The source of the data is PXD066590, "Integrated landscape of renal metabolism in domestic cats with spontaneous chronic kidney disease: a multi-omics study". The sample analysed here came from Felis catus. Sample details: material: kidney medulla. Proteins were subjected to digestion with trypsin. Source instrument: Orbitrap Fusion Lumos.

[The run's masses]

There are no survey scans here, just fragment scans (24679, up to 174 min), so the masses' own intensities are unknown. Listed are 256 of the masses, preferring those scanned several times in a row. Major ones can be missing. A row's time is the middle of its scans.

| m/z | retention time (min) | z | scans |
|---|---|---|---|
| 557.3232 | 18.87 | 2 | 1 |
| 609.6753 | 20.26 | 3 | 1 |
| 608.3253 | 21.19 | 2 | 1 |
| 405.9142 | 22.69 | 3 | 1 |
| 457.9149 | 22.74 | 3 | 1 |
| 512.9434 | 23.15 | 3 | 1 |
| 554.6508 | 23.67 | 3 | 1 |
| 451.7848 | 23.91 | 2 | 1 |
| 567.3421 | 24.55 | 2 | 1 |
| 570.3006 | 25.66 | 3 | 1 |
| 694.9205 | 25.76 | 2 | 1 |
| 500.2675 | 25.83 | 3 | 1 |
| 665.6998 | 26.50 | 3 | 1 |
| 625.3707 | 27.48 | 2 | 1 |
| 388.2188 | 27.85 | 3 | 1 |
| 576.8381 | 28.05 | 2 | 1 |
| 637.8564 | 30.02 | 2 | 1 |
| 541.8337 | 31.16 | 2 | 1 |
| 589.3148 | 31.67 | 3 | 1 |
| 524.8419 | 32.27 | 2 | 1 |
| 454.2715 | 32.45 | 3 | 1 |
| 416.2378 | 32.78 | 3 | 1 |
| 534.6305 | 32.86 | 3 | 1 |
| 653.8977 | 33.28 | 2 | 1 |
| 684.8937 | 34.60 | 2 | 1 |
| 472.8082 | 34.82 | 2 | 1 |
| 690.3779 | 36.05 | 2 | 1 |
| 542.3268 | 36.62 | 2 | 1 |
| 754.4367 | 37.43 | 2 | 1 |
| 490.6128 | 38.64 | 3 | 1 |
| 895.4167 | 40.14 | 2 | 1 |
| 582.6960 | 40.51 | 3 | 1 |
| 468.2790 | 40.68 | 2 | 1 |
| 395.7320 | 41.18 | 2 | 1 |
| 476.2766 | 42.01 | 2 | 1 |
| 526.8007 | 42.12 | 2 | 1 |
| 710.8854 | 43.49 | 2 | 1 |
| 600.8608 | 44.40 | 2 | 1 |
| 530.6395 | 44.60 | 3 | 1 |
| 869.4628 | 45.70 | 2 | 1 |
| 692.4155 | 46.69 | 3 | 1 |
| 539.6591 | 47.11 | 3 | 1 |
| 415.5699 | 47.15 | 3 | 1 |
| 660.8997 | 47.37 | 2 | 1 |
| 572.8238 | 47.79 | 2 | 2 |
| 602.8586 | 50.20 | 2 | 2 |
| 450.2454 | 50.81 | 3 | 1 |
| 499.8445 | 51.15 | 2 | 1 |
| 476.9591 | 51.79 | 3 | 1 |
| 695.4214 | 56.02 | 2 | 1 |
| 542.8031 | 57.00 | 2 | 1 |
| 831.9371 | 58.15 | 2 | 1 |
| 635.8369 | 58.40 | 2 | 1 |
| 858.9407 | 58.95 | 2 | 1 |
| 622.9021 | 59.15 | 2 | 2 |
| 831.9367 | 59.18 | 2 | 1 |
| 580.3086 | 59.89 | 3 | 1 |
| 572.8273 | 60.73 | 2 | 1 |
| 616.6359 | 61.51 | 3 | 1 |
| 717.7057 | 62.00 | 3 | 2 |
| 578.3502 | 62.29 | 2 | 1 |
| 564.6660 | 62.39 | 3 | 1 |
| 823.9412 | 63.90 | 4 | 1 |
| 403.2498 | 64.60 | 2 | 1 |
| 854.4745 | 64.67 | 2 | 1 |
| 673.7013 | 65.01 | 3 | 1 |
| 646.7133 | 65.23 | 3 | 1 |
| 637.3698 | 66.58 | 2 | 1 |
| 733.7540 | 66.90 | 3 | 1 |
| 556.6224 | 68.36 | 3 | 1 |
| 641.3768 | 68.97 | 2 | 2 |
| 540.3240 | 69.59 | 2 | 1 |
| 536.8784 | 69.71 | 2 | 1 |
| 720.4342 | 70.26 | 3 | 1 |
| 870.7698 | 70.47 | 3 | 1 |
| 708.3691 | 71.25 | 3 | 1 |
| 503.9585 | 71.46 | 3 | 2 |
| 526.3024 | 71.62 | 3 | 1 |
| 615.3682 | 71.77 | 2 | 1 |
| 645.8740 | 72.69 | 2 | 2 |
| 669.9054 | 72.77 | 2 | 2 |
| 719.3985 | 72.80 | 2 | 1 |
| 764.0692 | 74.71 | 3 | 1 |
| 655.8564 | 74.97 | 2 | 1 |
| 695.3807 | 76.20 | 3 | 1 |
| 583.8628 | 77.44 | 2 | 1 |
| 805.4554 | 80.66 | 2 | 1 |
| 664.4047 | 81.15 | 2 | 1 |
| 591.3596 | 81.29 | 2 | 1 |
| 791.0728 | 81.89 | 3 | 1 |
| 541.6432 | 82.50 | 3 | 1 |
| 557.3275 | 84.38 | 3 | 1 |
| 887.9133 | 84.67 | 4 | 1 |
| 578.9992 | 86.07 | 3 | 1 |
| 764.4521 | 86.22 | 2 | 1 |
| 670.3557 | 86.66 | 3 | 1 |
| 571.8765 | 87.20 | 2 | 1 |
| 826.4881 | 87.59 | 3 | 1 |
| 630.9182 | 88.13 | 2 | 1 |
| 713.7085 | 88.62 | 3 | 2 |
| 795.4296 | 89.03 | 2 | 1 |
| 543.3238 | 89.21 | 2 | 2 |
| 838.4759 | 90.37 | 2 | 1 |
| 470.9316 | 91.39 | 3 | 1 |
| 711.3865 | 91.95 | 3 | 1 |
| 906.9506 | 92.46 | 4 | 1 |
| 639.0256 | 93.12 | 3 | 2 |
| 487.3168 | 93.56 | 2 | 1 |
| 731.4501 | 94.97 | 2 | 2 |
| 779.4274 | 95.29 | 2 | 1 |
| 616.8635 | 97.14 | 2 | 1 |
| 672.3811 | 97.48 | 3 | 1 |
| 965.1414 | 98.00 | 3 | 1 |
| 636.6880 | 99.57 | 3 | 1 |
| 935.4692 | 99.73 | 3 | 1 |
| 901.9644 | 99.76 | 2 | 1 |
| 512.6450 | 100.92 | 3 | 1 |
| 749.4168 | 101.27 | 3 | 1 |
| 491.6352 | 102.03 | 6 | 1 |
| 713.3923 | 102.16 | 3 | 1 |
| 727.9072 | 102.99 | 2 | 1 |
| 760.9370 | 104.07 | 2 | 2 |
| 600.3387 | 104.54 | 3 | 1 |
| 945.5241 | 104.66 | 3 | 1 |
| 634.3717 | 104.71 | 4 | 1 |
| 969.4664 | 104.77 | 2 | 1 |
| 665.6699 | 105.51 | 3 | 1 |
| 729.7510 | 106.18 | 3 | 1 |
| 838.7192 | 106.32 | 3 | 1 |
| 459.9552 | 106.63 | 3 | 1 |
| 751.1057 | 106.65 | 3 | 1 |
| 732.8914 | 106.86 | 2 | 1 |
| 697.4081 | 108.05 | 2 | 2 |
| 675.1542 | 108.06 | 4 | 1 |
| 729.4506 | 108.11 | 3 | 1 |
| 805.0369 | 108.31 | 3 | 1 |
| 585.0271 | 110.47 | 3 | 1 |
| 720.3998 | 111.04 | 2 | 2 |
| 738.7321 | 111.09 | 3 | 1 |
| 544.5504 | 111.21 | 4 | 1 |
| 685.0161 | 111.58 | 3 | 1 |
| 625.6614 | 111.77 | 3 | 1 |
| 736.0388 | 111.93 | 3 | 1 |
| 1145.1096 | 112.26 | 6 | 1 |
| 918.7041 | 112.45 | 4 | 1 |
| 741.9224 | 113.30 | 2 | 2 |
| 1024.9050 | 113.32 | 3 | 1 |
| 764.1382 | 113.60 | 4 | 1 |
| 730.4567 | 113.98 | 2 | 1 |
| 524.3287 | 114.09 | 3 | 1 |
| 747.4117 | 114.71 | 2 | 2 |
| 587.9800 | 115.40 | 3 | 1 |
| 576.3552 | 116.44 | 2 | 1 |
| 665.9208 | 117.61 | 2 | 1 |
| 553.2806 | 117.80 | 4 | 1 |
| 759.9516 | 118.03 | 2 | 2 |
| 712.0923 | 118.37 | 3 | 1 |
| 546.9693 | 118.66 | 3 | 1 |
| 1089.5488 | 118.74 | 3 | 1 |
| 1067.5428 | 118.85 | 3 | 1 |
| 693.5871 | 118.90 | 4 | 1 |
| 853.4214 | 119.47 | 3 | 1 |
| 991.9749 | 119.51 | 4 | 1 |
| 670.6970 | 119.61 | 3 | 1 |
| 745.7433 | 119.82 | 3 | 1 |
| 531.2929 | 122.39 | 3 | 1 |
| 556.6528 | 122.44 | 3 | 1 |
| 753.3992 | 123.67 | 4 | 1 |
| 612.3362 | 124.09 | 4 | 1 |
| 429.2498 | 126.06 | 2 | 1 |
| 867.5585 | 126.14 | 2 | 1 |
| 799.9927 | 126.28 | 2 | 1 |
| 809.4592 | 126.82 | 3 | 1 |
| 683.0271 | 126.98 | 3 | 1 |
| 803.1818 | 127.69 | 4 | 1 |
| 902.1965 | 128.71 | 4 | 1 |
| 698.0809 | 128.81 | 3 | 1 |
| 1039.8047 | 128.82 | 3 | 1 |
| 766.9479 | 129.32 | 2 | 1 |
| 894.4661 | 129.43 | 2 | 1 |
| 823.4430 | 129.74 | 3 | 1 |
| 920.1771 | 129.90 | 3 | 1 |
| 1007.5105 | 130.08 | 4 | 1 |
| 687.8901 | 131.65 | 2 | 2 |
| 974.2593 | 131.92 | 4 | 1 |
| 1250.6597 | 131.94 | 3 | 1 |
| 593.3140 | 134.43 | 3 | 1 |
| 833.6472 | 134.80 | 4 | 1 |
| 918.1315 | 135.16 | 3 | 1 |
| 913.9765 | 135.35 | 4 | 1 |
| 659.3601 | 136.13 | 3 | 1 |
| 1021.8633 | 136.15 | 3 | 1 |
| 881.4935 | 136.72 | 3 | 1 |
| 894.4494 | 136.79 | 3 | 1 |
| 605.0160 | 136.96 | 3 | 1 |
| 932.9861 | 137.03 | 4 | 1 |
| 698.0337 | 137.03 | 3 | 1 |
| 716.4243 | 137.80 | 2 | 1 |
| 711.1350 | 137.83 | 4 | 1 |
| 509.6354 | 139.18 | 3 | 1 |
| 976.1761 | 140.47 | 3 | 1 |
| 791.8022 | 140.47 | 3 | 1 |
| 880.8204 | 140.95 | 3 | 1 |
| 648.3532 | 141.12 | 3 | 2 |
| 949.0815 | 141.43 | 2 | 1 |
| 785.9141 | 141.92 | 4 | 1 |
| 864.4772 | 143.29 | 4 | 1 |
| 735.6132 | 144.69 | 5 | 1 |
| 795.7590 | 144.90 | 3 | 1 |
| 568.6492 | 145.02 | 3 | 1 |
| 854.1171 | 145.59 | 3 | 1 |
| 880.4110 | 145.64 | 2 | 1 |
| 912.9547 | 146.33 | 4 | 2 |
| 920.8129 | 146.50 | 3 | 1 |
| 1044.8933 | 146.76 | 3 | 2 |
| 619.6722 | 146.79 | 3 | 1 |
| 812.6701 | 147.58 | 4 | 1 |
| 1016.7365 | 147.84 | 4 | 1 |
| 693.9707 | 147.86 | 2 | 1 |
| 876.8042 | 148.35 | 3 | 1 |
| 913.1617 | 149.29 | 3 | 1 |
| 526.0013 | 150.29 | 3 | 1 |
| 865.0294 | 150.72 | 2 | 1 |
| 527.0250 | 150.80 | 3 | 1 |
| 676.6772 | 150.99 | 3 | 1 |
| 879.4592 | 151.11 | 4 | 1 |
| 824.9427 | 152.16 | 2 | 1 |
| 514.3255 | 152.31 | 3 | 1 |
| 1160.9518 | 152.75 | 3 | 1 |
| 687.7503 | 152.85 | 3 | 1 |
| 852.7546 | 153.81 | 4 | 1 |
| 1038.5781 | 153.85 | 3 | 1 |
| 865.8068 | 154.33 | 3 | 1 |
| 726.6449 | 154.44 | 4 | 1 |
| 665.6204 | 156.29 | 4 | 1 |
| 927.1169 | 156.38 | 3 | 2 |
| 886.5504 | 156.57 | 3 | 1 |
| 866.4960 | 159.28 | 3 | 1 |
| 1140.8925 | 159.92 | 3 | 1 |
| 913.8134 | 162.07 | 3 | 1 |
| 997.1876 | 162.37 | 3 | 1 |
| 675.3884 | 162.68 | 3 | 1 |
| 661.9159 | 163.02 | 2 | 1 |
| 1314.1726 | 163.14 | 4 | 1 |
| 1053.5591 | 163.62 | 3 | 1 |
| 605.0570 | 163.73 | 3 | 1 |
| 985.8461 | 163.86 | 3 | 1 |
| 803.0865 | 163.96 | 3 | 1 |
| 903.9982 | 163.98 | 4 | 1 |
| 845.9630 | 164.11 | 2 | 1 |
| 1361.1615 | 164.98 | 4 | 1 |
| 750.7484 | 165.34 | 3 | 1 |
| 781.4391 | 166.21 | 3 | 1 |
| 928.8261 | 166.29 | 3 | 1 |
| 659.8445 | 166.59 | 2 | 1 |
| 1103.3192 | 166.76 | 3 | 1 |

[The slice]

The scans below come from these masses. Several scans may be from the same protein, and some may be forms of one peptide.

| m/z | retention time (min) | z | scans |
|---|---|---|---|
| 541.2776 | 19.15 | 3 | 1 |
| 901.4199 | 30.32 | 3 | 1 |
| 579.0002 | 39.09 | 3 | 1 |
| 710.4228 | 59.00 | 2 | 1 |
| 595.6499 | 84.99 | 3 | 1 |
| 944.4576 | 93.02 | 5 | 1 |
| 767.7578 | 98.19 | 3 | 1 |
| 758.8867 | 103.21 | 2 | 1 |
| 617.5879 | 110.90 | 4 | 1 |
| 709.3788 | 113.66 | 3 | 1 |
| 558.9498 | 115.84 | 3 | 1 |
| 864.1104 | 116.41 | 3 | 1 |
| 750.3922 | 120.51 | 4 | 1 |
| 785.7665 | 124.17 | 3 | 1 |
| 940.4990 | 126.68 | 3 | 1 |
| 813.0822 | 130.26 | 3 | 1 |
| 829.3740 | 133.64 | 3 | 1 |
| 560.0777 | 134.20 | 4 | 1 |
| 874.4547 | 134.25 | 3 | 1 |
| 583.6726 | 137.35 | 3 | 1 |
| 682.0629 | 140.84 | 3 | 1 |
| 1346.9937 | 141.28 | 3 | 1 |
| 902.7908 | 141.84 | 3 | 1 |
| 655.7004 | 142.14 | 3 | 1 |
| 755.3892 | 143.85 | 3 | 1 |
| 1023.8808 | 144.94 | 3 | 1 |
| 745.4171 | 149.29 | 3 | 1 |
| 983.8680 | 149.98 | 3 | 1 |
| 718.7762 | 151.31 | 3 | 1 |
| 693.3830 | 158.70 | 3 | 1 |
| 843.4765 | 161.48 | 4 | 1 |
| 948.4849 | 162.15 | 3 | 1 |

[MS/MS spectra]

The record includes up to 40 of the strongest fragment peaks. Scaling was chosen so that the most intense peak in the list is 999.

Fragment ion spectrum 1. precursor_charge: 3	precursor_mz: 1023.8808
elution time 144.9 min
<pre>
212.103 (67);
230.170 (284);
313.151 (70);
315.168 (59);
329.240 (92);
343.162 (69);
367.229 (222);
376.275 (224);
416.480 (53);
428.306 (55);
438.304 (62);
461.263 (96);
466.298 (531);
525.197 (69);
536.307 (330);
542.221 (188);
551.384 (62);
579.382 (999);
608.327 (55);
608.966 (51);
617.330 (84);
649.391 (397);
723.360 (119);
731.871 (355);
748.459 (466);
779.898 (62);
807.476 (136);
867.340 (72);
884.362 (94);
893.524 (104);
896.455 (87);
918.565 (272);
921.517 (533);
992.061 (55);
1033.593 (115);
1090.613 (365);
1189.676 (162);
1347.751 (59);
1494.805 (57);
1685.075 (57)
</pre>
First choice: [+229.1629]-HVIPMNPNTNDLFSAVGDGIVLC[+57.0215]K[+229.1629] (almost certain)
Fragment annotation: 376.275 (y1), 536.307 (y2), 649.391 (y3), 748.459 (y4), 918.565 (y6), 1033.593 (y7), 1090.613 (y8), 1189.676 (y9), 1347.751 (y11), 367.229 (b1), 466.298 (b2), 579.382 (b3), 807.476 (b5), 921.517 (b6), 461.263 (b6++), 617.330 (b9++), 731.871 (b11++), 608.327 (b9-H2O++), 723.360 (b11-NH3++), 779.898 (b12-NH3++), 896.455 (b14-H2O++), 438.304 (a2), 551.384 (a3), 893.524 (a6), 212.103 (int. NP), 313.151 (int. PNT), 315.168 (int. SAVG), 343.162 (int. NDL), 542.221 (int. PNTND), 230.170 (intact tag)

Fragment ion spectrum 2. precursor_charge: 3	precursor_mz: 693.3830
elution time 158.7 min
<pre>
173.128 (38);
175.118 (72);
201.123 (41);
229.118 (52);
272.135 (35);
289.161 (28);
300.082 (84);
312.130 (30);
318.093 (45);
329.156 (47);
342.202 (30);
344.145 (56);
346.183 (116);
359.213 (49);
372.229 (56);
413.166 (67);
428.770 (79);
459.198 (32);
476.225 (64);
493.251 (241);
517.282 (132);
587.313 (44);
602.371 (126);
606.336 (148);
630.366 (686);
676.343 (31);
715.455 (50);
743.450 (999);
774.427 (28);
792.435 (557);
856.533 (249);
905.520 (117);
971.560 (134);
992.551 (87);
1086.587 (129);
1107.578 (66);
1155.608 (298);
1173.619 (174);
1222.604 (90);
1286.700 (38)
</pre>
First choice: [+229.1629]-ETGLLLDDSLVSLFGNR (almost certain)
Fragment annotation: 175.118 (y1), 289.161 (y2), 346.183 (y3), 493.251 (y4), 606.336 (y5), 792.435 (y7), 905.520 (y8), 992.551 (y9), 1107.578 (y10), 1222.604 (y11), 359.213 (b1), 517.282 (b3), 630.366 (b4), 743.450 (b5), 856.533 (b6), 971.560 (b7), 1086.587 (b8), 1173.619 (b9), 1286.700 (b10), 272.135 (y2-NH3), 329.156 (y3-NH3), 476.225 (y4-NH3), 676.343 (y6-NH3), 774.427 (y7-H2O), 1155.608 (b9-H2O), 602.371 (a4), 715.455 (a5), 173.128 (int. SL-CO), 201.123 (int. SL), 229.118 (int. LD), 300.082 (int. DDS-H2O), 318.093 (int. DDS), 342.202 (int. LLD), 344.145 (int. LDD)

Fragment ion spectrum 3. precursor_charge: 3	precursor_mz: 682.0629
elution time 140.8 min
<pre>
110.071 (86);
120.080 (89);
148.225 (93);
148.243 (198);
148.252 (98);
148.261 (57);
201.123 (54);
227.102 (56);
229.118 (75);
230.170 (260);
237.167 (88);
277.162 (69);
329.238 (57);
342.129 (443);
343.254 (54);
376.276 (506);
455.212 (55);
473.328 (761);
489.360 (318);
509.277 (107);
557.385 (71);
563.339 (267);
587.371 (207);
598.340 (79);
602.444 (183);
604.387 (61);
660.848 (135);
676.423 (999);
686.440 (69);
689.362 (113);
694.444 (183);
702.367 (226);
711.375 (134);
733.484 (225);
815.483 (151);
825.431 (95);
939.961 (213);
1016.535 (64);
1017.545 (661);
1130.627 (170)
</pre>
First choice: [+229.1629]-VYALPEDLVEVNPK[+229.1629] (almost certain)
Fragment annotation: 376.276 (y1), 473.328 (y2), 237.167 (y2++), 587.371 (y3), 686.440 (y4), 815.483 (y5), 329.238 (b1), 563.339 (b3), 676.423 (b4), 1017.545 (b7), 1130.627 (b8), 201.123 (int. DL-CO), 227.102 (int. PE), 229.118 (int. DL), 342.129 (int. PED), 455.212 (int. LPED), 230.170 (intact tag)

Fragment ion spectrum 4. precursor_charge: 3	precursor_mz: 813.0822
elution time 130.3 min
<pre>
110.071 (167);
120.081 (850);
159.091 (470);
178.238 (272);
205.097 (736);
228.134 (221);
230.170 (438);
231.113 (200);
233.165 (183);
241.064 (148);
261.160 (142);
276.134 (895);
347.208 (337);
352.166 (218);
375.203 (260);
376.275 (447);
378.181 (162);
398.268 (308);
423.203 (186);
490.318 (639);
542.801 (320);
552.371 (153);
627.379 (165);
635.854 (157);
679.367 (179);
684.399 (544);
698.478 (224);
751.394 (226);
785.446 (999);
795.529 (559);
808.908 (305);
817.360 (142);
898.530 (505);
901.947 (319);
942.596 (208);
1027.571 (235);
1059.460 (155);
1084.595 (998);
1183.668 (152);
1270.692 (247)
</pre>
First choice: FGAVFLWDSGSSVGEITGHNK[+229.1629] (almost certain)
Fragment annotation: 376.275 (y1), 490.318 (y2), 627.379 (y3), 684.399 (y4), 785.446 (y5), 898.530 (y6), 1027.571 (y7), 1084.595 (y8), 542.801 (y8++), 1183.668 (y9), 1270.692 (y10), 635.854 (y10++), 679.367 (y11++), 751.394 (y13++), 808.908 (y14++), 901.947 (y15++), 205.097 (b2), 276.134 (b3), 375.203 (b4), 347.208 (a4), 228.134 (int. GAV), 233.165 (int. FL-CO), 261.160 (int. FL), 110.071 (imm. H), 120.081 (imm. F), 159.091 (imm. W), 230.170 (intact tag)

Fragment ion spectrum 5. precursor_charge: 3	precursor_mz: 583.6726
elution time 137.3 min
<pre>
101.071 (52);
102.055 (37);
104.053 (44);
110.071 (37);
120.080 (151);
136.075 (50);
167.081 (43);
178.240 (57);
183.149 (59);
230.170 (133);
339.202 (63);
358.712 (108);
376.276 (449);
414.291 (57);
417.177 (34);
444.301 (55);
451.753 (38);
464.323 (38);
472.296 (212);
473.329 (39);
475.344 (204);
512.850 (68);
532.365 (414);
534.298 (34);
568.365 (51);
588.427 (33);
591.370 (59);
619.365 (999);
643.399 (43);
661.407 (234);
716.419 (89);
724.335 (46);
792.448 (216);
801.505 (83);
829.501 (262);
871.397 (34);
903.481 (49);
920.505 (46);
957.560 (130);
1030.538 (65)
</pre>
First choice: [+229.1629]-ELFPIQMEGVK[+229.1629] (almost certain)
Fragment annotation: 376.276 (y1), 475.344 (y2), 532.365 (y3), 661.407 (y4), 792.448 (y5), 920.505 (y6), 472.296 (b2), 619.365 (b3), 716.419 (b4), 829.501 (b5), 957.560 (b6), 643.399 (y4-H2O), 903.481 (y6-NH3), 451.753 (y6-H2O++), 444.301 (a2), 591.370 (a3), 801.505 (a5), 339.202 (int. PIQ), 417.177 (int. MEGV), 101.071 (imm. Q), 102.055 (imm. E), 104.053 (imm. M), 120.080 (imm. F), 230.170 (intact tag)

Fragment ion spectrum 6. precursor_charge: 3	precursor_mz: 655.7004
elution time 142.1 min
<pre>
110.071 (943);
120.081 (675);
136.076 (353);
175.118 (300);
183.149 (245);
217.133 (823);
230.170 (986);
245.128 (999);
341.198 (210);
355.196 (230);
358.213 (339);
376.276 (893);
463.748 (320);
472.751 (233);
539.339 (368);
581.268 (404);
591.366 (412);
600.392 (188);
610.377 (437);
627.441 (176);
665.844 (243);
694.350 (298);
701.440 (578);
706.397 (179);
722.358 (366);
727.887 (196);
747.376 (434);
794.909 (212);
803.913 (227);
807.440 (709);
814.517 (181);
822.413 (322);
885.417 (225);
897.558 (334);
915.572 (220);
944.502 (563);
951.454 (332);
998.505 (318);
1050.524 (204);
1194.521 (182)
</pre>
First choice: [+229.1629]-SILGTLTVEQIYQDR (almost certain)
Fragment annotation: 175.118 (y1), 581.268 (y4), 694.350 (y5), 822.413 (y6), 951.454 (y7), 1050.524 (y8), 600.392 (b4), 701.440 (b5), 814.517 (b6), 915.572 (b7), 897.558 (b7-H2O), 136.076 (imm. Y), 230.170 (intact tag)

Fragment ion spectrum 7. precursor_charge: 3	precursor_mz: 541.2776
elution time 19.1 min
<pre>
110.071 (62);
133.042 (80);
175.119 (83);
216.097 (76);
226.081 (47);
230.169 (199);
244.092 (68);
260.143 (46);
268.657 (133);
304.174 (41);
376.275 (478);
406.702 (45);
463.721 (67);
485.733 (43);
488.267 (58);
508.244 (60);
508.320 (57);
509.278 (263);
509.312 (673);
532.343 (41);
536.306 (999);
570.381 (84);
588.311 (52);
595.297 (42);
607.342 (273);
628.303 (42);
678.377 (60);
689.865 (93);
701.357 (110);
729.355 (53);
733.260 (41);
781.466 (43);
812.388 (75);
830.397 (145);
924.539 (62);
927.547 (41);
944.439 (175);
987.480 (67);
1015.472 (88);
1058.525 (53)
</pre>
First choice: NELRDTTNAAC[+57.0215]K[+229.1629] (almost certain)
Fragment annotation: 376.275 (y1), 536.306 (y2), 268.657 (y2++), 607.342 (y3), 304.174 (y3++), 678.377 (y4), 689.865 (y10++), 244.092 (b2), 628.303 (b5), 729.355 (b6), 830.397 (b7), 944.439 (b8), 1015.472 (b9), 508.244 (b9++), 260.143 (y2-NH3++), 226.081 (b2-H2O), 812.388 (b7-H2O), 406.702 (b7-H2O++), 463.721 (b8-H2O++), 216.097 (a2), 701.357 (a6), 987.480 (a9), 133.042 (imm. C(cam)), 230.169 (intact tag)

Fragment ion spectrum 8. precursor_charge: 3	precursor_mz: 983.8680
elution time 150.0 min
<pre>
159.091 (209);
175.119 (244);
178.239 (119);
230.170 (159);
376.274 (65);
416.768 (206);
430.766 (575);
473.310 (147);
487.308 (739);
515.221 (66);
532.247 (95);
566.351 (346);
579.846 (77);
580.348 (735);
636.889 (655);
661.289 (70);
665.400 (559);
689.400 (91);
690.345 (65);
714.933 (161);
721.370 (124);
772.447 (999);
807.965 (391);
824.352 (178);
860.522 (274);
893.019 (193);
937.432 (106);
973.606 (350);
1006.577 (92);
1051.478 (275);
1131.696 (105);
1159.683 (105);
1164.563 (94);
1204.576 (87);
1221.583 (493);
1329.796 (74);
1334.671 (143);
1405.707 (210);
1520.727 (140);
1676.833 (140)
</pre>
First choice: none found
Part of the spectrum fits: [+229.1629]-K[+229.1629]GSELWLGVDALGLNIYEQNDR, 3+, precursor 983.53. Ions: 175.119 (y1), 532.247 (y4), 661.289 (y5), 824.352 (y6), 860.522 (b4), 937.432 (y7), 973.606 (b5), 1051.478 (y8), 1159.683 (b6), 1164.563 (y9), 1221.583 (y10), 1329.796 (b8), 1334.671 (y11), 1405.707 (y12), 1520.727 (y13), 1676.833 (y15)

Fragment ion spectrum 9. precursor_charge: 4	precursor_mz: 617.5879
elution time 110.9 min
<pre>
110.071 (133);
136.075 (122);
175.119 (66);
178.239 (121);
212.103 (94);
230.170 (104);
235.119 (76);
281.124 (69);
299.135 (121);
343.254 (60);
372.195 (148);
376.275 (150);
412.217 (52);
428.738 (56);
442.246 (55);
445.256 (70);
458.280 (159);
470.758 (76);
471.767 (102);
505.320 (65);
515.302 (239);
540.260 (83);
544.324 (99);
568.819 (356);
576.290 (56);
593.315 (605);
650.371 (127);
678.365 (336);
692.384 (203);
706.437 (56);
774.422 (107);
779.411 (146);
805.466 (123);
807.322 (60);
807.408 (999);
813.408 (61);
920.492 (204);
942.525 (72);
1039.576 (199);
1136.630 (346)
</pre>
First choice: [+229.1629]-LDGYELPNSLPPHLVPPSHR (almost certain)
Fragment annotation: 175.119 (y1), 593.315 (y5), 692.384 (y6), 805.466 (y7), 942.525 (y8), 471.767 (y8++), 1039.576 (y9), 1136.630 (y10), 568.819 (y10++), 774.422 (y14++), 343.254 (b1), 458.280 (b2), 515.302 (b3), 678.365 (b4), 807.408 (b5), 920.492 (b6), 576.290 (y5-NH3), 650.371 (a4), 779.411 (a5), 212.103 (int. PN), 235.119 (int. PH), 281.124 (int. PNS-H2O), 299.135 (int. PNS), 412.217 (int. LPNS), 445.256 (int. LPPH), 544.324 (int. PPHLV), 110.071 (imm. H), 136.075 (imm. Y), 230.170 (intact tag)

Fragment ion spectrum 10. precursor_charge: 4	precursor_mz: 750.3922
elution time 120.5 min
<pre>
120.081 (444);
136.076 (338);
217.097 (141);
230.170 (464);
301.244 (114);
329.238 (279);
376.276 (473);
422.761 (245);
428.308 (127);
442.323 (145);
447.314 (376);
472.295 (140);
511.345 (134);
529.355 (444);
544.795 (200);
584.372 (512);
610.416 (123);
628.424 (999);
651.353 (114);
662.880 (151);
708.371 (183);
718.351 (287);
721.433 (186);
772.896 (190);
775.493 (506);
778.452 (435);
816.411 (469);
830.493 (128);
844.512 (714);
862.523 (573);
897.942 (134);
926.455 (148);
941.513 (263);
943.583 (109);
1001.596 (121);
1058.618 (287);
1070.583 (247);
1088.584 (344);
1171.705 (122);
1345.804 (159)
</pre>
First choice: [+229.1629]-VVTVFSVADGYSENNVFYGHHAK[+229.1629] (almost certain)
Fragment annotation: 376.276 (y1), 447.314 (y2), 584.372 (y3), 721.433 (y4), 778.452 (y5), 941.513 (y6), 1088.584 (y7), 544.795 (y7++), 651.353 (y9++), 708.371 (y10++), 772.896 (y11++), 816.411 (y12++), 897.942 (y13++), 926.455 (y14++), 329.238 (b1), 428.308 (b2), 529.355 (b3), 628.424 (b4), 775.493 (b5), 862.523 (b6), 511.345 (b3-H2O), 610.416 (b4-H2O), 844.512 (b6-H2O), 943.583 (b7-H2O), 301.244 (a1), 120.081 (imm. F), 136.076 (imm. Y), 230.170 (intact tag)

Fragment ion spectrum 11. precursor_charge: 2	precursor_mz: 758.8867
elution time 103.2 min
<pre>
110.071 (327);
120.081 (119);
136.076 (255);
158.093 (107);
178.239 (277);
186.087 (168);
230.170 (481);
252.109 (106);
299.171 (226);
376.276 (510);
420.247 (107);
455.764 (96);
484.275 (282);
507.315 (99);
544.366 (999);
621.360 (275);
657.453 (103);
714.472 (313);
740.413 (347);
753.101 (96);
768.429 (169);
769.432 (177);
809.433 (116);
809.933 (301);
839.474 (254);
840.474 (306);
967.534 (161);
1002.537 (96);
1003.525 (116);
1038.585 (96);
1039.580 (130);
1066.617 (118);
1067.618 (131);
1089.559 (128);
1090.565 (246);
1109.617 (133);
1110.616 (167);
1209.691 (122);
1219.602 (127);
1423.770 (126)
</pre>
First choice: not identified

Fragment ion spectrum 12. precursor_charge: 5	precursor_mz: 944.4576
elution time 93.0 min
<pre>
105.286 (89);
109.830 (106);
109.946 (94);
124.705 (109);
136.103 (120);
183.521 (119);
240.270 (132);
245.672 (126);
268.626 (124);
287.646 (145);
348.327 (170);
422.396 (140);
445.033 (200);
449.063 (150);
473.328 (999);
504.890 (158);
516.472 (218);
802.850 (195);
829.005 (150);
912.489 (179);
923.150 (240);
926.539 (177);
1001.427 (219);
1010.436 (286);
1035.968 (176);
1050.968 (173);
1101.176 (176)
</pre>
First choice: no peptide assigned

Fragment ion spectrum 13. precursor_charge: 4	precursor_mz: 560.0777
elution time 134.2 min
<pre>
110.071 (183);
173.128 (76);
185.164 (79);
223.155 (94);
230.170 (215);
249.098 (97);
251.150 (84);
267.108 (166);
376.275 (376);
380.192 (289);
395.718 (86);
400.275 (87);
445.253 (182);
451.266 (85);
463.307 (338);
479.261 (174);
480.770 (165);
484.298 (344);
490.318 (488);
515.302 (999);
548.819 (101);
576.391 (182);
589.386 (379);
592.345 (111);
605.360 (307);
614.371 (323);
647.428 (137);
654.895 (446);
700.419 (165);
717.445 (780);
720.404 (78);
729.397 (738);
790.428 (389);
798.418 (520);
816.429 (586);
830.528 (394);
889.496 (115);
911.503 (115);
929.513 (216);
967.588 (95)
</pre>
First choice: [+229.1629]-GLDVDSLVIEHIQVNK[+229.1629] (almost certain)
Fragment annotation: 376.275 (y1), 490.318 (y2), 589.386 (y3), 717.445 (y4), 830.528 (y5), 967.588 (y6), 484.298 (y6++), 548.819 (y7++), 605.360 (y8++), 654.895 (y9++), 400.275 (b2), 515.302 (b3), 614.371 (b4), 729.397 (b5), 816.429 (b6), 929.513 (b7), 700.419 (y4-NH3), 798.418 (b6-H2O), 911.503 (b7-H2O), 223.155 (int. HI-CO), 249.098 (int. EH-H2O), 251.150 (int. HI), 267.108 (int. EH), 380.192 (int. IEH), 479.261 (int. VIEH), 110.071 (imm. H), 230.170 (intact tag)
Likely also present: [+229.1629]-DFLAGGVAAAISK[+229.1629], 3+, precursor 560.00. Ions: 463.307 (y2), 576.391 (y3), 647.428 (y4), 790.428 (b6), 889.496 (b7)

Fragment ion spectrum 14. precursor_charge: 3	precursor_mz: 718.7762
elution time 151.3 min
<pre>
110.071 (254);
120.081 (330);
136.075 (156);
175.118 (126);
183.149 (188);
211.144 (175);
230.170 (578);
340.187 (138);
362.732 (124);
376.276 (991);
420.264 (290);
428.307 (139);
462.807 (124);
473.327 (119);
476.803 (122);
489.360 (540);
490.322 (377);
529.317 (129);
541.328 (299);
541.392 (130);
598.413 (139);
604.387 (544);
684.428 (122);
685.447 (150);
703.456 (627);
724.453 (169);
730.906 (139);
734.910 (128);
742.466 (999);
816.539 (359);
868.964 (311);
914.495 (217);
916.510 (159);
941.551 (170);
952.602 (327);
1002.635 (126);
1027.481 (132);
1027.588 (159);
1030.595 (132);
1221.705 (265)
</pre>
First choice: [+229.1629]-VVLGSGPLEASVLVDIK[+229.1629] (almost certain)
Fragment annotation: 376.276 (y1), 489.360 (y2), 604.387 (y3), 703.456 (y4), 816.539 (y5), 1002.635 (y7), 428.307 (b2), 541.392 (b3), 598.413 (b4), 685.447 (b5), 742.466 (b6), 952.602 (b8), 724.453 (b6-H2O), 1221.705 (b11-H2O), 183.149 (int. PL-CO), 211.144 (int. PL), 340.187 (int. PLE), 230.170 (intact tag)

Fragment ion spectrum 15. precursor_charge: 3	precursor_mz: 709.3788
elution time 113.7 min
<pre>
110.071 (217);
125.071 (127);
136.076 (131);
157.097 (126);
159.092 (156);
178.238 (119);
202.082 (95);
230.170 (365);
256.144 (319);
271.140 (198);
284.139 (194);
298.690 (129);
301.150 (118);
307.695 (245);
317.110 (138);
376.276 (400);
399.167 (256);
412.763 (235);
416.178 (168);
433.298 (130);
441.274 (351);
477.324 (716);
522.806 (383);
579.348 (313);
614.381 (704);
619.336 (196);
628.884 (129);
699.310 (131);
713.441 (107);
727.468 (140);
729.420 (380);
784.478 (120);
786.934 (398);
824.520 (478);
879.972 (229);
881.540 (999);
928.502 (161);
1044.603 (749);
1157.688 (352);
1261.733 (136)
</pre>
First choice: VGNPWDSNVLYGPLHTK[+229.1629] (almost certain)
Fragment annotation: 376.276 (y1), 477.324 (y2), 614.381 (y3), 307.695 (y3++), 727.468 (y4), 824.520 (y5), 412.763 (y5++), 881.540 (y6), 441.274 (y6++), 1044.603 (y7), 522.806 (y7++), 1157.688 (y8), 579.348 (y8++), 628.884 (y9++), 729.420 (y11++), 786.934 (y12++), 879.972 (y13++), 928.502 (y14++), 619.336 (y14+++), 157.097 (b2), 271.140 (b3), 298.690 (y3-H2O++), 202.082 (int. SN), 256.144 (int. PW-CO), 284.139 (int. PW), 301.150 (int. SNV), 317.110 (int. DSN), 399.167 (int. PWD), 416.178 (int. DSNV), 699.310 (int. PWDSNV), 110.071 (imm. H), 136.076 (imm. Y), 159.092 (imm. W), 230.170 (intact tag)

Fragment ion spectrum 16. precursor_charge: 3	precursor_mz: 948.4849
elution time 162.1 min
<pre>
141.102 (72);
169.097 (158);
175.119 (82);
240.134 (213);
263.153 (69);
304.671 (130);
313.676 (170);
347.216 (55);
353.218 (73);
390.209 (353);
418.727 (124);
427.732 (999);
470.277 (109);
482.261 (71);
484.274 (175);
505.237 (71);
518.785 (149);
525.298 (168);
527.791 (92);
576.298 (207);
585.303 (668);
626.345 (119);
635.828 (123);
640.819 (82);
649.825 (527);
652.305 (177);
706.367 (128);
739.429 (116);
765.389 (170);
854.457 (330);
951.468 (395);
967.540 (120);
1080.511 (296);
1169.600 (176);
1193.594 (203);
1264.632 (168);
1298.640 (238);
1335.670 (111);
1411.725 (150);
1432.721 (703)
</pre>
First choice: [+229.1629]-GTHTLDLSDELPAALEWIFDSQR (almost certain)
Fragment annotation: 175.119 (y1), 390.209 (y3), 505.237 (y4), 652.305 (y5), 765.389 (y6), 951.468 (y7), 1080.511 (y8), 1193.594 (y9), 1264.632 (y10), 1335.670 (y11), 1432.721 (y12), 525.298 (b3), 263.153 (b3++), 626.345 (b4), 313.676 (b4++), 739.429 (b5), 854.457 (b6), 427.732 (b6++), 967.540 (b7), 484.274 (b7++), 527.791 (b8++), 1169.600 (b9), 585.303 (b9++), 1298.640 (b10), 649.825 (b10++), 1411.725 (b11), 706.367 (b11++), 304.671 (b4-H2O++), 418.727 (b6-H2O++), 518.785 (b8-H2O++), 576.298 (b9-H2O++), 640.819 (b10-H2O++), 141.102 (int. PA-CO), 169.097 (int. PA), 240.134 (int. PAA), 353.218 (int. LPAA), 482.261 (int. PAALE)

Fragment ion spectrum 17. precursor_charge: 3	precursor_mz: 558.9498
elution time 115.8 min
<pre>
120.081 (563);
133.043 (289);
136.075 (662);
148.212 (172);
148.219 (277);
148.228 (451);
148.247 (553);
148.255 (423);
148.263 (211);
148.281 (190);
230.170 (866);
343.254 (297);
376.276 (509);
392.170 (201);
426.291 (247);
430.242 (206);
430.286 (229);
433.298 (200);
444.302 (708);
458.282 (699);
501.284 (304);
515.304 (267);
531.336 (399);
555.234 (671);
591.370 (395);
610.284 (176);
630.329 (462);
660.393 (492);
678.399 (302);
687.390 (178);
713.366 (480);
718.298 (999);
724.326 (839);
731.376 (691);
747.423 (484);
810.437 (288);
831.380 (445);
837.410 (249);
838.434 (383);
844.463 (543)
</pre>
First choice: [+229.1629]-DVGETLLYYGC[+57.0215]R (almost certain)
Fragment annotation: 392.170 (y3), 555.234 (y4), 718.298 (y5), 831.380 (y6), 501.284 (b3), 630.329 (b4), 731.376 (b5), 844.463 (b6), 713.366 (b5-H2O), 133.043 (imm. C(cam)), 136.075 (imm. Y), 230.170 (intact tag)

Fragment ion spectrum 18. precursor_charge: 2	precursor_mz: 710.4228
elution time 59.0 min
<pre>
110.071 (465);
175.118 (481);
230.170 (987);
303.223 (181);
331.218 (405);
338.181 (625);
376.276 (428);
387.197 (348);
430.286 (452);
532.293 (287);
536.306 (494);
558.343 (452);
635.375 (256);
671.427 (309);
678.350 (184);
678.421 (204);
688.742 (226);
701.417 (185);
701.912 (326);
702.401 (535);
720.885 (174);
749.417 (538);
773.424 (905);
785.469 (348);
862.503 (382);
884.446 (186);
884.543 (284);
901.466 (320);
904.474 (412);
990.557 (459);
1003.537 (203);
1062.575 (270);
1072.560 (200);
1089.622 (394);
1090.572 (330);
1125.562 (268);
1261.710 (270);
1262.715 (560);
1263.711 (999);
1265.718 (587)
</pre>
First choice: [+229.1629]-TVQLNVC[+57.0215]K[+229.1629] (almost certain)
Fragment annotation: 376.276 (y1), 536.306 (y2), 635.375 (y3), 749.417 (y4), 862.503 (y5), 990.557 (y6), 1089.622 (y7), 331.218 (b1), 430.286 (b2), 558.343 (b3), 671.427 (b4), 785.469 (b5), 884.543 (b6), 303.223 (a1), 701.417 (p-H2O++), 701.912 (p-NH3++), 230.170 (intact tag)

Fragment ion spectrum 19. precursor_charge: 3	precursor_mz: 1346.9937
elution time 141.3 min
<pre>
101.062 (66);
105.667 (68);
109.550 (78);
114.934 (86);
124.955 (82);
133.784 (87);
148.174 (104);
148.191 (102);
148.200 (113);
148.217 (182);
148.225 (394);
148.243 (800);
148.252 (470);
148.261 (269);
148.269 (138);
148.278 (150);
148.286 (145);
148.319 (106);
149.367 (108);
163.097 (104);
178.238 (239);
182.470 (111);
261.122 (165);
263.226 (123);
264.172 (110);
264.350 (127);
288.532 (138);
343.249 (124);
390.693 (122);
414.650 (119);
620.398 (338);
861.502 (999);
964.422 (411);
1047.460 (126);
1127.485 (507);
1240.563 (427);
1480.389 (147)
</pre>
First choice: not identified

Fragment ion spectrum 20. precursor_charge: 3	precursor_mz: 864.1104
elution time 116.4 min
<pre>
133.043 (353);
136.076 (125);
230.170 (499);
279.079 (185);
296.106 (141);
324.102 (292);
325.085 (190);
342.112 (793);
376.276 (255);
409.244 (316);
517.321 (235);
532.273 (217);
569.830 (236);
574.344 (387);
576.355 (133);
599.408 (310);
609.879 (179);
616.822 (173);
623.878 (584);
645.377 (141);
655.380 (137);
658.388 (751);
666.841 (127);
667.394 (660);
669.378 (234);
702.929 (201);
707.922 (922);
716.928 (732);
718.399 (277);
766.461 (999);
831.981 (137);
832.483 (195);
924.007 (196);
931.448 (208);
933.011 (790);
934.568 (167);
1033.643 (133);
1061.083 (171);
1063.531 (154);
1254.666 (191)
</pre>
First choice: LAGK[+229.1629]PTHVNVSVVMSDVEGVC[+57.0215]Y (almost certain)
Fragment annotation: 342.112 (y2), 599.408 (b4), 934.568 (b7), 1033.643 (b8), 517.321 (b8++), 574.344 (b9++), 623.878 (b10++), 667.394 (b11++), 716.928 (b12++), 766.461 (b13++), 831.981 (b14++), 933.011 (b16++), 324.102 (y2-H2O), 658.388 (b11-H2O++), 707.922 (b12-H2O++), 924.007 (b16-H2O++), 133.043 (imm. C(cam)), 136.076 (imm. Y), 230.170 (intact tag), 832.483 (b14++ iso1)

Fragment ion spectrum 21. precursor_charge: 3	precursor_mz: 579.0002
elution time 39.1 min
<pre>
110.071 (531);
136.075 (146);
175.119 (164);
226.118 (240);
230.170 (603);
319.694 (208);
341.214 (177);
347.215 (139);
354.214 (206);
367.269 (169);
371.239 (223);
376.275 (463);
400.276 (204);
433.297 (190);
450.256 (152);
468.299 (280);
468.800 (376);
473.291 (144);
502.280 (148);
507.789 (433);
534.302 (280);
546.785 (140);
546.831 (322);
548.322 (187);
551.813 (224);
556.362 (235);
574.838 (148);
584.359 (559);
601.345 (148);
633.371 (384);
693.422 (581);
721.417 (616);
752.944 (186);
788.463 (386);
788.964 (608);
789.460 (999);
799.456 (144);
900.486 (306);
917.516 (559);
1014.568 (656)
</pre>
First choice: [+229.1629]-LGPSHPQGVVYPVR (almost certain)
Fragment annotation: 175.119 (y1), 371.239 (y3), 534.302 (y4), 633.371 (y5), 789.460 (y7), 917.516 (y8), 1014.568 (y9), 507.789 (y9++), 400.276 (b2), 584.359 (b4), 721.417 (b5), 502.280 (b8++), 551.813 (b9++), 601.345 (b10++), 354.214 (y3-NH3), 900.486 (y8-NH3), 556.362 (a4), 693.422 (a5), 226.118 (int. PQ), 110.071 (imm. H), 136.075 (imm. Y), 230.170 (intact tag)

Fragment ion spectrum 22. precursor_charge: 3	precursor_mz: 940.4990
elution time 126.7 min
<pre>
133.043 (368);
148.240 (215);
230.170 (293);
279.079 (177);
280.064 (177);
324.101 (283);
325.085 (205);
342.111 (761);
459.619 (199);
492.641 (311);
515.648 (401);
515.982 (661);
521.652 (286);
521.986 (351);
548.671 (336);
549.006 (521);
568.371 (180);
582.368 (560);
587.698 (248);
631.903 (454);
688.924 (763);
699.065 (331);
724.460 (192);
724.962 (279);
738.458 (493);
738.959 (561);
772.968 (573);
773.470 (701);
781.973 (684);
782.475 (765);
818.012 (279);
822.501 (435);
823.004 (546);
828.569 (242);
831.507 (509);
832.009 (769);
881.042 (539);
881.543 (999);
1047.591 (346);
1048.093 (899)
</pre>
Against scan 20, this peptide measures about 229.17 Da heavier. Shared peaks include that scan's y2. Moved by the same mass, divided by the ion's charge: that scan's b4 to 828.569, b8++ to 631.903, b9++ to 688.924, b10++ to 738.458, b11++ to 781.973.
First choice: [+229.1629]-LAGK[+229.1629]PTHVNVSVVMSDVEGVC[+57.0215]Y (highly likely)
Fragment annotation: 342.111 (y2), 828.569 (b4), 582.368 (b7++), 631.903 (b8++), 688.924 (b9++), 738.458 (b10++), 781.973 (b11++), 831.507 (b12++), 881.042 (b13++), 1047.591 (b16++), 324.101 (y2-H2O), 772.968 (b11-H2O++), 822.501 (b12-H2O++), 133.043 (imm. C(cam)), 230.170 (intact tag), 738.959 (b10++ iso1), 773.470 (b11-H2O++ iso1), 782.475 (b11++ iso1), 823.004 (b12-H2O++ iso1), 832.009 (b12++ iso1), 881.543 (b13++ iso1)

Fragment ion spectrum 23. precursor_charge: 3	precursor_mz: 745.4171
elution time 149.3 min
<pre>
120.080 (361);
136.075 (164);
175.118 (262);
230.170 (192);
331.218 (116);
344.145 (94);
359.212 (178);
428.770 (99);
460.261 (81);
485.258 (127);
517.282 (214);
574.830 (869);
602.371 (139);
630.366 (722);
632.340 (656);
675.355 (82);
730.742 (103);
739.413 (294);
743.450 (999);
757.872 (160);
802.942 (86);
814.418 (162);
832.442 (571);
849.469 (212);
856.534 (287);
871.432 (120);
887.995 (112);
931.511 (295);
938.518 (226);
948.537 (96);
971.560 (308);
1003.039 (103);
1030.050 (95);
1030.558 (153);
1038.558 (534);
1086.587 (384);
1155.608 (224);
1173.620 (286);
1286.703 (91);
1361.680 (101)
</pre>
Against scan 2, the neutral mass is about 156.10 Da heavier. Shared peaks include scan 2's b4, b5, b6, b7, b8, b9, b10 and y1. Moved by the same mass: scan 2's y7 to 948.537 (y8 here).
First choice: [+229.1629]-ETGLLLDDSLVSLFGNRR (almost certain)
Fragment annotation: 175.118 (y1), 331.218 (y2), 849.469 (y7), 948.537 (y8), 574.830 (y10++), 632.340 (y11++), 802.942 (y14++), 887.995 (y16++), 938.518 (y17++), 359.212 (b1), 460.261 (b2), 517.282 (b3), 630.366 (b4), 743.450 (b5), 856.534 (b6), 971.560 (b7), 1086.587 (b8), 1173.620 (b9), 1286.703 (b10), 1030.558 (b17++), 485.258 (y4-NH3), 832.442 (y7-NH3), 931.511 (y8-NH3), 1361.680 (y12-NH3), 1155.608 (b9-H2O), 602.371 (a4), 739.413 (p-H2O+++), 344.145 (int. LDD), 120.080 (imm. F), 230.170 (intact tag)

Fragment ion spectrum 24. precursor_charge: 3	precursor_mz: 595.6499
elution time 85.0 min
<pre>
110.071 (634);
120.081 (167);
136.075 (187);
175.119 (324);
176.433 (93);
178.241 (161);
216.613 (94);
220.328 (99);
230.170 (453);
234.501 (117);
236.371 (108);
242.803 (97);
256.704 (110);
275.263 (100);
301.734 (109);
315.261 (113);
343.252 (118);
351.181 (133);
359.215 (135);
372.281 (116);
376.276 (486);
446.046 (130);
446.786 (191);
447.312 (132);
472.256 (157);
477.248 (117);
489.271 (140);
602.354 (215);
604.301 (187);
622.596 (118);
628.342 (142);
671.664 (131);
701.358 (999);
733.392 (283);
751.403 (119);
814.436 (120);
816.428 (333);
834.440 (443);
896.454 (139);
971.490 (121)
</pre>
First choice: [+229.1629]-MQIMTHLPGAVSDR (almost certain)
Fragment annotation: 175.119 (y1), 604.301 (y6), 701.358 (y7), 351.181 (y7++), 814.436 (y8), 489.271 (b2), 602.354 (b3), 733.392 (b4), 834.440 (b5), 971.490 (b6), 816.428 (b5-H2O), 477.248 (b6-H2O++), 110.071 (imm. H), 230.170 (intact tag)

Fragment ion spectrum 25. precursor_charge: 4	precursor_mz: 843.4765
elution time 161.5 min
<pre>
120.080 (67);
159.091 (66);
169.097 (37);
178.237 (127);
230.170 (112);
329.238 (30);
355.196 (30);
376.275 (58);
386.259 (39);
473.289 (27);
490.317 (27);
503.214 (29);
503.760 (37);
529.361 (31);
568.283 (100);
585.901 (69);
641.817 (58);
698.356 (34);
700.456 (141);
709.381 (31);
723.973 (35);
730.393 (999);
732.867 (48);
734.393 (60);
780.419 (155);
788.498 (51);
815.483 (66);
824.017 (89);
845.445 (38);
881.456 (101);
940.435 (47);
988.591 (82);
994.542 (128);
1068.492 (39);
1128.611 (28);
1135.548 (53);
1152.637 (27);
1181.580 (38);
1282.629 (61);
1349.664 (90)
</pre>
First choice: [+229.1629]-HVQDAPEEFISELAEYLIK[+229.1629]PLNK[+229.1629] (almost certain)
Fragment annotation: 376.275 (y1), 490.317 (y2), 700.456 (y4), 529.361 (y5++), 585.901 (y6++), 723.973 (y8++), 788.498 (y9++), 824.017 (y10++), 988.591 (y13++), 709.381 (b4), 355.196 (b4++), 780.419 (b5), 503.760 (b7++), 1135.548 (b8), 568.283 (b8++), 1282.629 (b9), 641.817 (b9++), 698.356 (b10++), 473.289 (y2-NH3), 732.867 (b11-H2O++), 503.214 (int. PEEF), 120.080 (imm. F), 230.170 (intact tag)

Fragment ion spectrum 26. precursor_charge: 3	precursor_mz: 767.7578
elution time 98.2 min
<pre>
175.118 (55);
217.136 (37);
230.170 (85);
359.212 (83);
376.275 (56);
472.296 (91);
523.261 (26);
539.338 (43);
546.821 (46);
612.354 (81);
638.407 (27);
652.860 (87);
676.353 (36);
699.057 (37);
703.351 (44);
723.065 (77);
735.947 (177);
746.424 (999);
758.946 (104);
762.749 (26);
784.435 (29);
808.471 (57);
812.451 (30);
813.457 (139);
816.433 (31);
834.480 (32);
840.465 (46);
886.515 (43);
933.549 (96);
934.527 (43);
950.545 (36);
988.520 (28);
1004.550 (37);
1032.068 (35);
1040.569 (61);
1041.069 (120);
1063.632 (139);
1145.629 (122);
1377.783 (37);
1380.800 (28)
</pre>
First choice: [+229.1629]-GM[+15.9949]LEPVQRPDVVLVGAGYR (highly likely)
Fragment annotation: 175.118 (y1), 523.261 (y5), 834.480 (y8), 933.549 (y9), 1145.629 (y11), 813.457 (y15++), 934.527 (y17++), 676.353 (b4), 840.465 (b13++), 612.354 (b4-CH4SO), 808.471 (b6-CH4SO), 746.424 (p-CH4SO+++), 230.170 (intact tag)

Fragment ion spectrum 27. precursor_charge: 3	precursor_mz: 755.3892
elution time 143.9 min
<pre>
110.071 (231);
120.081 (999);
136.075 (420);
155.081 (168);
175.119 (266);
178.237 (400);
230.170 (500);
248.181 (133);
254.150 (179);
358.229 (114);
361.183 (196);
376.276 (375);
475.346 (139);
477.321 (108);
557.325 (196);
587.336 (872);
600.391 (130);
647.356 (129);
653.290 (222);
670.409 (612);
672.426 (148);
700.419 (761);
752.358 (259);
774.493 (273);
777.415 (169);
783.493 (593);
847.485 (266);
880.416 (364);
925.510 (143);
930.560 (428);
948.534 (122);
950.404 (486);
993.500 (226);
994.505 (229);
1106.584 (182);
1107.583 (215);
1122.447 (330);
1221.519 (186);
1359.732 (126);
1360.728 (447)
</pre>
First choice: [+229.1629]-AQGAILFIVGDGDEC[+57.0215]LNSR (highly likely)
Fragment annotation: 175.119 (y1), 950.404 (y8), 1122.447 (y10), 1221.519 (y11), 557.325 (b4), 670.409 (b5), 783.493 (b6), 930.560 (b7), 120.081 (imm. F), 230.170 (intact tag)

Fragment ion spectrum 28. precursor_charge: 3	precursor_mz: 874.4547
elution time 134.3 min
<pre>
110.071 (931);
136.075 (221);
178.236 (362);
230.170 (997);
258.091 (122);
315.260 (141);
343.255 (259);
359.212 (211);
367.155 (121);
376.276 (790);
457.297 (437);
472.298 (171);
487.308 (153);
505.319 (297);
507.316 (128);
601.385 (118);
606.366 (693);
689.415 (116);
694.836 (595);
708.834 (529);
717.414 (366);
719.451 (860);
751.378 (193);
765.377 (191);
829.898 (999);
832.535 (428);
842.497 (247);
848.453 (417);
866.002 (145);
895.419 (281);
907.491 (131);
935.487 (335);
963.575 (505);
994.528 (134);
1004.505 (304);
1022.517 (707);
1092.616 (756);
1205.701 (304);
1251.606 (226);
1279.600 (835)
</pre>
First choice: [+229.1629]-INPYMSSPC[+57.0215]HIEMILTEK[+229.1629] (more likely than not) / [+229.1629]-INPYMSSPC[+57.0215]HLEMILTEK[+229.1629] (less likely)
I/L variants: identical fragment masses.
Fragment annotation for the first candidate: 376.276 (y1), 505.319 (y2), 606.366 (y3), 719.451 (y4), 832.535 (y5), 963.575 (y6), 1092.616 (y7), 1205.701 (y8), 343.255 (b1), 457.297 (b2), 717.414 (b4), 848.453 (b5), 935.487 (b6), 1022.517 (b7), 1279.600 (b9), 708.834 (b10++), 765.377 (b11++), 829.898 (b12++), 895.419 (b13++), 487.308 (y2-H2O), 1004.505 (b7-H2O), 315.260 (a1), 689.415 (a4), 907.491 (a6), 994.528 (a7), 1251.606 (a9), 258.091 (int. PC[+57.0215]), 110.071 (imm. H), 136.075 (imm. Y), 230.170 (intact tag)

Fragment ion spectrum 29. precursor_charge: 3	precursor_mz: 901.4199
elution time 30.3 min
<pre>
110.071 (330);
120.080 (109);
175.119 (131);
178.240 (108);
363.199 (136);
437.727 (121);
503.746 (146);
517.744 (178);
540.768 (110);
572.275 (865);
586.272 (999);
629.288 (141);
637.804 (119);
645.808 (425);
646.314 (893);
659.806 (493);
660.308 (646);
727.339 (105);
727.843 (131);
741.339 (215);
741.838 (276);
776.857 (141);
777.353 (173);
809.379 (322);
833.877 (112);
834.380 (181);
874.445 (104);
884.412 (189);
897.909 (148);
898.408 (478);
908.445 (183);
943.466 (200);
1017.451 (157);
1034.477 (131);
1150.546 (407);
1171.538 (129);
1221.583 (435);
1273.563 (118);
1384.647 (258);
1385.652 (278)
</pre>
First choice: [+229.1629]-TREEEC[+57.0215]HFYAGGQVYPGETSR (almost certain)
Fragment annotation: 175.119 (y1), 363.199 (y3), 646.314 (y6), 809.379 (y7), 908.445 (y8), 1150.546 (y11), 1221.583 (y12), 1384.647 (y13), 874.445 (b5), 437.727 (b5++), 1034.477 (b6), 517.744 (b6++), 1171.538 (b7), 586.272 (b7++), 659.806 (b8++), 741.339 (b9++), 776.857 (b10++), 833.877 (b12++), 897.909 (b13++), 629.288 (y6-NH3), 1017.451 (b6-NH3), 110.071 (imm. H), 120.080 (imm. F), 660.308 (b8++ iso1), 741.838 (b9++ iso1), 777.353 (b10++ iso1), 834.380 (b12++ iso1), 1385.652 (y13 iso1)

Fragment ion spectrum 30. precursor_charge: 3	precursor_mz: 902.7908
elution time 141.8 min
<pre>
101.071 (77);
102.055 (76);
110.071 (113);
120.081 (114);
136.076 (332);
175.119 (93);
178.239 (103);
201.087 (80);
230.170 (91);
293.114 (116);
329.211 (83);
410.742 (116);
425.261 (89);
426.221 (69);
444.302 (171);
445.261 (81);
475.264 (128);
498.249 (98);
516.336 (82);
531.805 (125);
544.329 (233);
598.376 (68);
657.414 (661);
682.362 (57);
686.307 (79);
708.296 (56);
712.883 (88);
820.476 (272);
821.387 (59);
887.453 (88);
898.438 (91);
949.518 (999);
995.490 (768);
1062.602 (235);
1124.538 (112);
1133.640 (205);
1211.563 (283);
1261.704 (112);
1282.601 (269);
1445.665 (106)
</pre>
First choice: [+229.1629]-TNVLYELAQYASEPSEQEHLR (almost certain)
Fragment annotation: 175.119 (y1), 425.261 (y3), 682.362 (y5), 898.438 (y7), 995.490 (y8), 498.249 (y8++), 1124.538 (y9), 1211.563 (y10), 1282.601 (y11), 1445.665 (y12), 445.261 (b2), 544.329 (b3), 657.414 (b4), 820.476 (b5), 949.518 (b6), 1062.602 (b7), 1133.640 (b8), 1261.704 (b9), 516.336 (a3), 293.114 (int. YE), 708.296 (int. PSEQEH), 101.071 (imm. Q), 102.055 (imm. E), 110.071 (imm. H), 136.076 (imm. Y), 230.170 (intact tag)

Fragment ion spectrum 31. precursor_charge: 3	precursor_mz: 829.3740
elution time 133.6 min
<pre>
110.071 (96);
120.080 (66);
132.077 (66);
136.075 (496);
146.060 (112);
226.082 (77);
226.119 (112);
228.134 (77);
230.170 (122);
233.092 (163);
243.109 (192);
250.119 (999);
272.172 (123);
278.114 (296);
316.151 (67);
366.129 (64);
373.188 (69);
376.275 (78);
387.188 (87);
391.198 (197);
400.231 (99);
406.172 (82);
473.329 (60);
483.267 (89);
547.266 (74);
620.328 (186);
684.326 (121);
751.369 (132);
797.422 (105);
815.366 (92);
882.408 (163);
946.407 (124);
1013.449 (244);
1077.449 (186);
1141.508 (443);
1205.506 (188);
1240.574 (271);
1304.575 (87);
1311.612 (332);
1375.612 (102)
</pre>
First choice: NYINQYSDIAVQMMMHM[+15.9949]QPR (almost certain)
Fragment annotation: 272.172 (y2), 400.231 (y3), 547.266 (y4), 684.326 (y5), 815.366 (y6), 946.407 (y7), 1077.449 (y8), 1205.506 (y9), 1304.575 (y10), 1375.612 (y11), 278.114 (b2), 391.198 (b3), 483.267 (y4-CH4SO), 620.328 (y5-CH4SO), 751.369 (y6-CH4SO), 882.408 (y7-CH4SO), 1013.449 (y8-CH4SO), 1141.508 (y9-CH4SO), 1240.574 (y10-CH4SO), 1311.612 (y11-CH4SO), 373.188 (b3-H2O), 250.119 (a2), 226.119 (int. QP), 228.134 (int. IN), 243.109 (int. NQ), 316.151 (int. SDI), 366.129 (int. YSD), 387.188 (int. SDIA), 406.172 (int. NQY), 110.071 (imm. H), 136.075 (imm. Y)

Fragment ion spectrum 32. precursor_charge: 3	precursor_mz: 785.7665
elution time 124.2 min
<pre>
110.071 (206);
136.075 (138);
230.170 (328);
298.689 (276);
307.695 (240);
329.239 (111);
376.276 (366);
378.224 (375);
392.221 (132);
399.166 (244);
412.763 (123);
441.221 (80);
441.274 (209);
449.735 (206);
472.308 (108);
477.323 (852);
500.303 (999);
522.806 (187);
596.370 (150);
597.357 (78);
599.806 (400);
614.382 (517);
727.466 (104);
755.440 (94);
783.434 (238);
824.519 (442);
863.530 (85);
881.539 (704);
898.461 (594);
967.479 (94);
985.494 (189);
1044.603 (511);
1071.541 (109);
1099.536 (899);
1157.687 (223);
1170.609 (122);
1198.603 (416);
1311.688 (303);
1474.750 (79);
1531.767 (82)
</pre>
Compared with scan 15, the neutral mass is about 229.16 Da heavier. Recurring here: that scan's y4, y5, y5++, y6, y6++, y7, y7++ and y8. Moved by the same mass: that scan's b3 to 500.303.
First choice: [+229.1629]-VGNPWDSNVLYGPLHTK[+229.1629] (almost certain)
Fragment annotation: 376.276 (y1), 477.323 (y2), 614.382 (y3), 307.695 (y3++), 727.466 (y4), 824.519 (y5), 412.763 (y5++), 881.539 (y6), 441.274 (y6++), 1044.603 (y7), 522.806 (y7++), 1157.687 (y8), 329.239 (b1), 500.303 (b3), 597.357 (b4), 783.434 (b5), 898.461 (b6), 985.494 (b7), 1099.536 (b8), 1198.603 (b9), 1311.688 (b10), 1474.750 (b11), 1531.767 (b12), 596.370 (y3-H2O), 298.689 (y3-H2O++), 863.530 (y6-H2O), 967.479 (b7-H2O), 472.308 (a3), 755.440 (a5), 1071.541 (a8), 1170.609 (a9), 399.166 (int. PWD), 110.071 (imm. H), 136.075 (imm. Y), 230.170 (intact tag)

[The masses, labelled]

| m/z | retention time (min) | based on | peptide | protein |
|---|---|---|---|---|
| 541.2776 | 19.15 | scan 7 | NELRDTTNAAC[+57.0215]K[+229.1629] | GSTK1 |
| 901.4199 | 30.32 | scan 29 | [+229.1629]-TREEEC[+57.0215]HFYAGGQVYPGETSR | PRDX4 |
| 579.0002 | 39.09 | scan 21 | [+229.1629]-LGPSHPQGVVYPVR | HSPG2 |
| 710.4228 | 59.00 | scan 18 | [+229.1629]-TVQLNVC[+57.0215]K[+229.1629] | BDH1 |
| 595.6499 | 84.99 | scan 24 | [+229.1629]-MQIMTHLPGAVSDR | BDH1 |
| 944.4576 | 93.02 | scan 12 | unlabelled | - |
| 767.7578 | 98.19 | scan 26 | [+229.1629]-GM[+15.9949]LEPVQRPDVVLVGAGYR | HSPG2 |
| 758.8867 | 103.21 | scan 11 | unlabelled | - |
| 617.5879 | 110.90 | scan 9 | [+229.1629]-LDGYELPNSLPPHLVPPSHR | EHD4 |
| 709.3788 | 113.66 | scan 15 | VGNPWDSNVLYGPLHTK[+229.1629] | ALDH7A1 |
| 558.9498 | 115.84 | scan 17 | [+229.1629]-DVGETLLYYGC[+57.0215]R | POR |
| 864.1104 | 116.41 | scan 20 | LAGK[+229.1629]PTHVNVSVVMSDVEGVC[+57.0215]Y | IgA constant region (A0A291NGR8) |
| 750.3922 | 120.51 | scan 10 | [+229.1629]-VVTVFSVADGYSENNVFYGHHAK[+229.1629] | WDR1 |
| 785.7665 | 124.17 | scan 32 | [+229.1629]-VGNPWDSNVLYGPLHTK[+229.1629] | ALDH7A1 |
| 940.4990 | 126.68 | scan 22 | [+229.1629]-LAGK[+229.1629]PTHVNVSVVMSDVEGVC[+57.0215]Y | IgA constant region (A0A291NGR8) |
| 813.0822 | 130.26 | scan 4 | FGAVFLWDSGSSVGEITGHNK[+229.1629] | WDR1 |
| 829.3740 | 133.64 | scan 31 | NYINQYSDIAVQMMMHM[+15.9949]QPR | PSAP |
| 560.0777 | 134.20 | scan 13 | [+229.1629]-GLDVDSLVIEHIQVNK[+229.1629] | RPL17 |
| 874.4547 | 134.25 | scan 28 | [+229.1629]-INPYMSSPC[+57.0215]HIEMILTEK[+229.1629] (I or L uncertain) | RPL17 |
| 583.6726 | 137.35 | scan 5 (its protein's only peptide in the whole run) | [+229.1629]-ELFPIQMEGVK[+229.1629] | TOMM40 (rests on one peptide) |
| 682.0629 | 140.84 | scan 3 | [+229.1629]-VYALPEDLVEVNPK[+229.1629] | LCP1 |
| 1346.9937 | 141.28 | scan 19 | unlabelled | - |
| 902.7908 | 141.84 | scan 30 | [+229.1629]-TNVLYELAQYASEPSEQEHLR | POR |
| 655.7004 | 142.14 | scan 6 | [+229.1629]-SILGTLTVEQIYQDR | FLOT2 |
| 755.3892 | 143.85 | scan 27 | [+229.1629]-AQGAILFIVGDGDEC[+57.0215]LNSR | MRPL50 |
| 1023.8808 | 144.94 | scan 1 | [+229.1629]-HVIPMNPNTNDLFSAVGDGIVLC[+57.0215]K[+229.1629] | LCP1 |
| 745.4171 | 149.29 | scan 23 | [+229.1629]-ETGLLLDDSLVSLFGNRR | Peroxiredoxin-5 (A0ABI7YRC6) |
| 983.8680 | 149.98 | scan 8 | unlabelled | - |
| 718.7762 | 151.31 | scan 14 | [+229.1629]-VVLGSGPLEASVLVDIK[+229.1629] | HSPG2 |
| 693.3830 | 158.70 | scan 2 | [+229.1629]-ETGLLLDDSLVSLFGNR | Peroxiredoxin-5 (A0ABI7YRC6) |
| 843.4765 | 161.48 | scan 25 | [+229.1629]-HVQDAPEEFISELAEYLIK[+229.1629]PLNK[+229.1629] | UFL1 |
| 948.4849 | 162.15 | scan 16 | [+229.1629]-GTHTLDLSDELPAALEWIFDSQR | LGALS3BP |

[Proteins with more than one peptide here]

- Scans 1 and 3: 2 peptides of Lymphocyte cytosolic protein 1 (LCP1, A0ABI7ZKA3). These scans cover residues 266-289 and 721-734 of its 751 residues.
- Scans 2 and 23: 2 peptides of Peroxiredoxin-5 (A0ABI7YRC6). These scans cover residues 106-123 of its 160 residues.
- Scans 4 and 10: 2 peptides of WD repeat domain 1 (WDR1, A0ABI7ZXA9). These scans cover residues 127-147 and 512-534 of its 606 residues.
- Scans 13 and 28: 2 peptides of Large ribosomal subunit protein uL22 (RPL17, Q5XTY7). These scans cover residues 106-121 and 136-153 of its 184 residues.
- Scans 14, 21 and 26: 3 peptides of Heparan sulfate proteoglycan 2 (HSPG2, A0ABI8AJ26). These scans cover residues 620-638, 2219-2235 and 2530-2543 of its 4402 residues.
- Scans 17 and 30: 2 peptides of NADPH--cytochrome P450 reductase (POR, A0ABI7WFQ3). These scans cover residues 450-470 and 623-634 of its 745 residues.
- Scans 18 and 24: 2 peptides of D-beta-hydroxybutyrate dehydrogenase, mitochondrial (BDH1, A0ABI7XA18). These scans cover residues 148-155 and 365-378 of its 382 residues.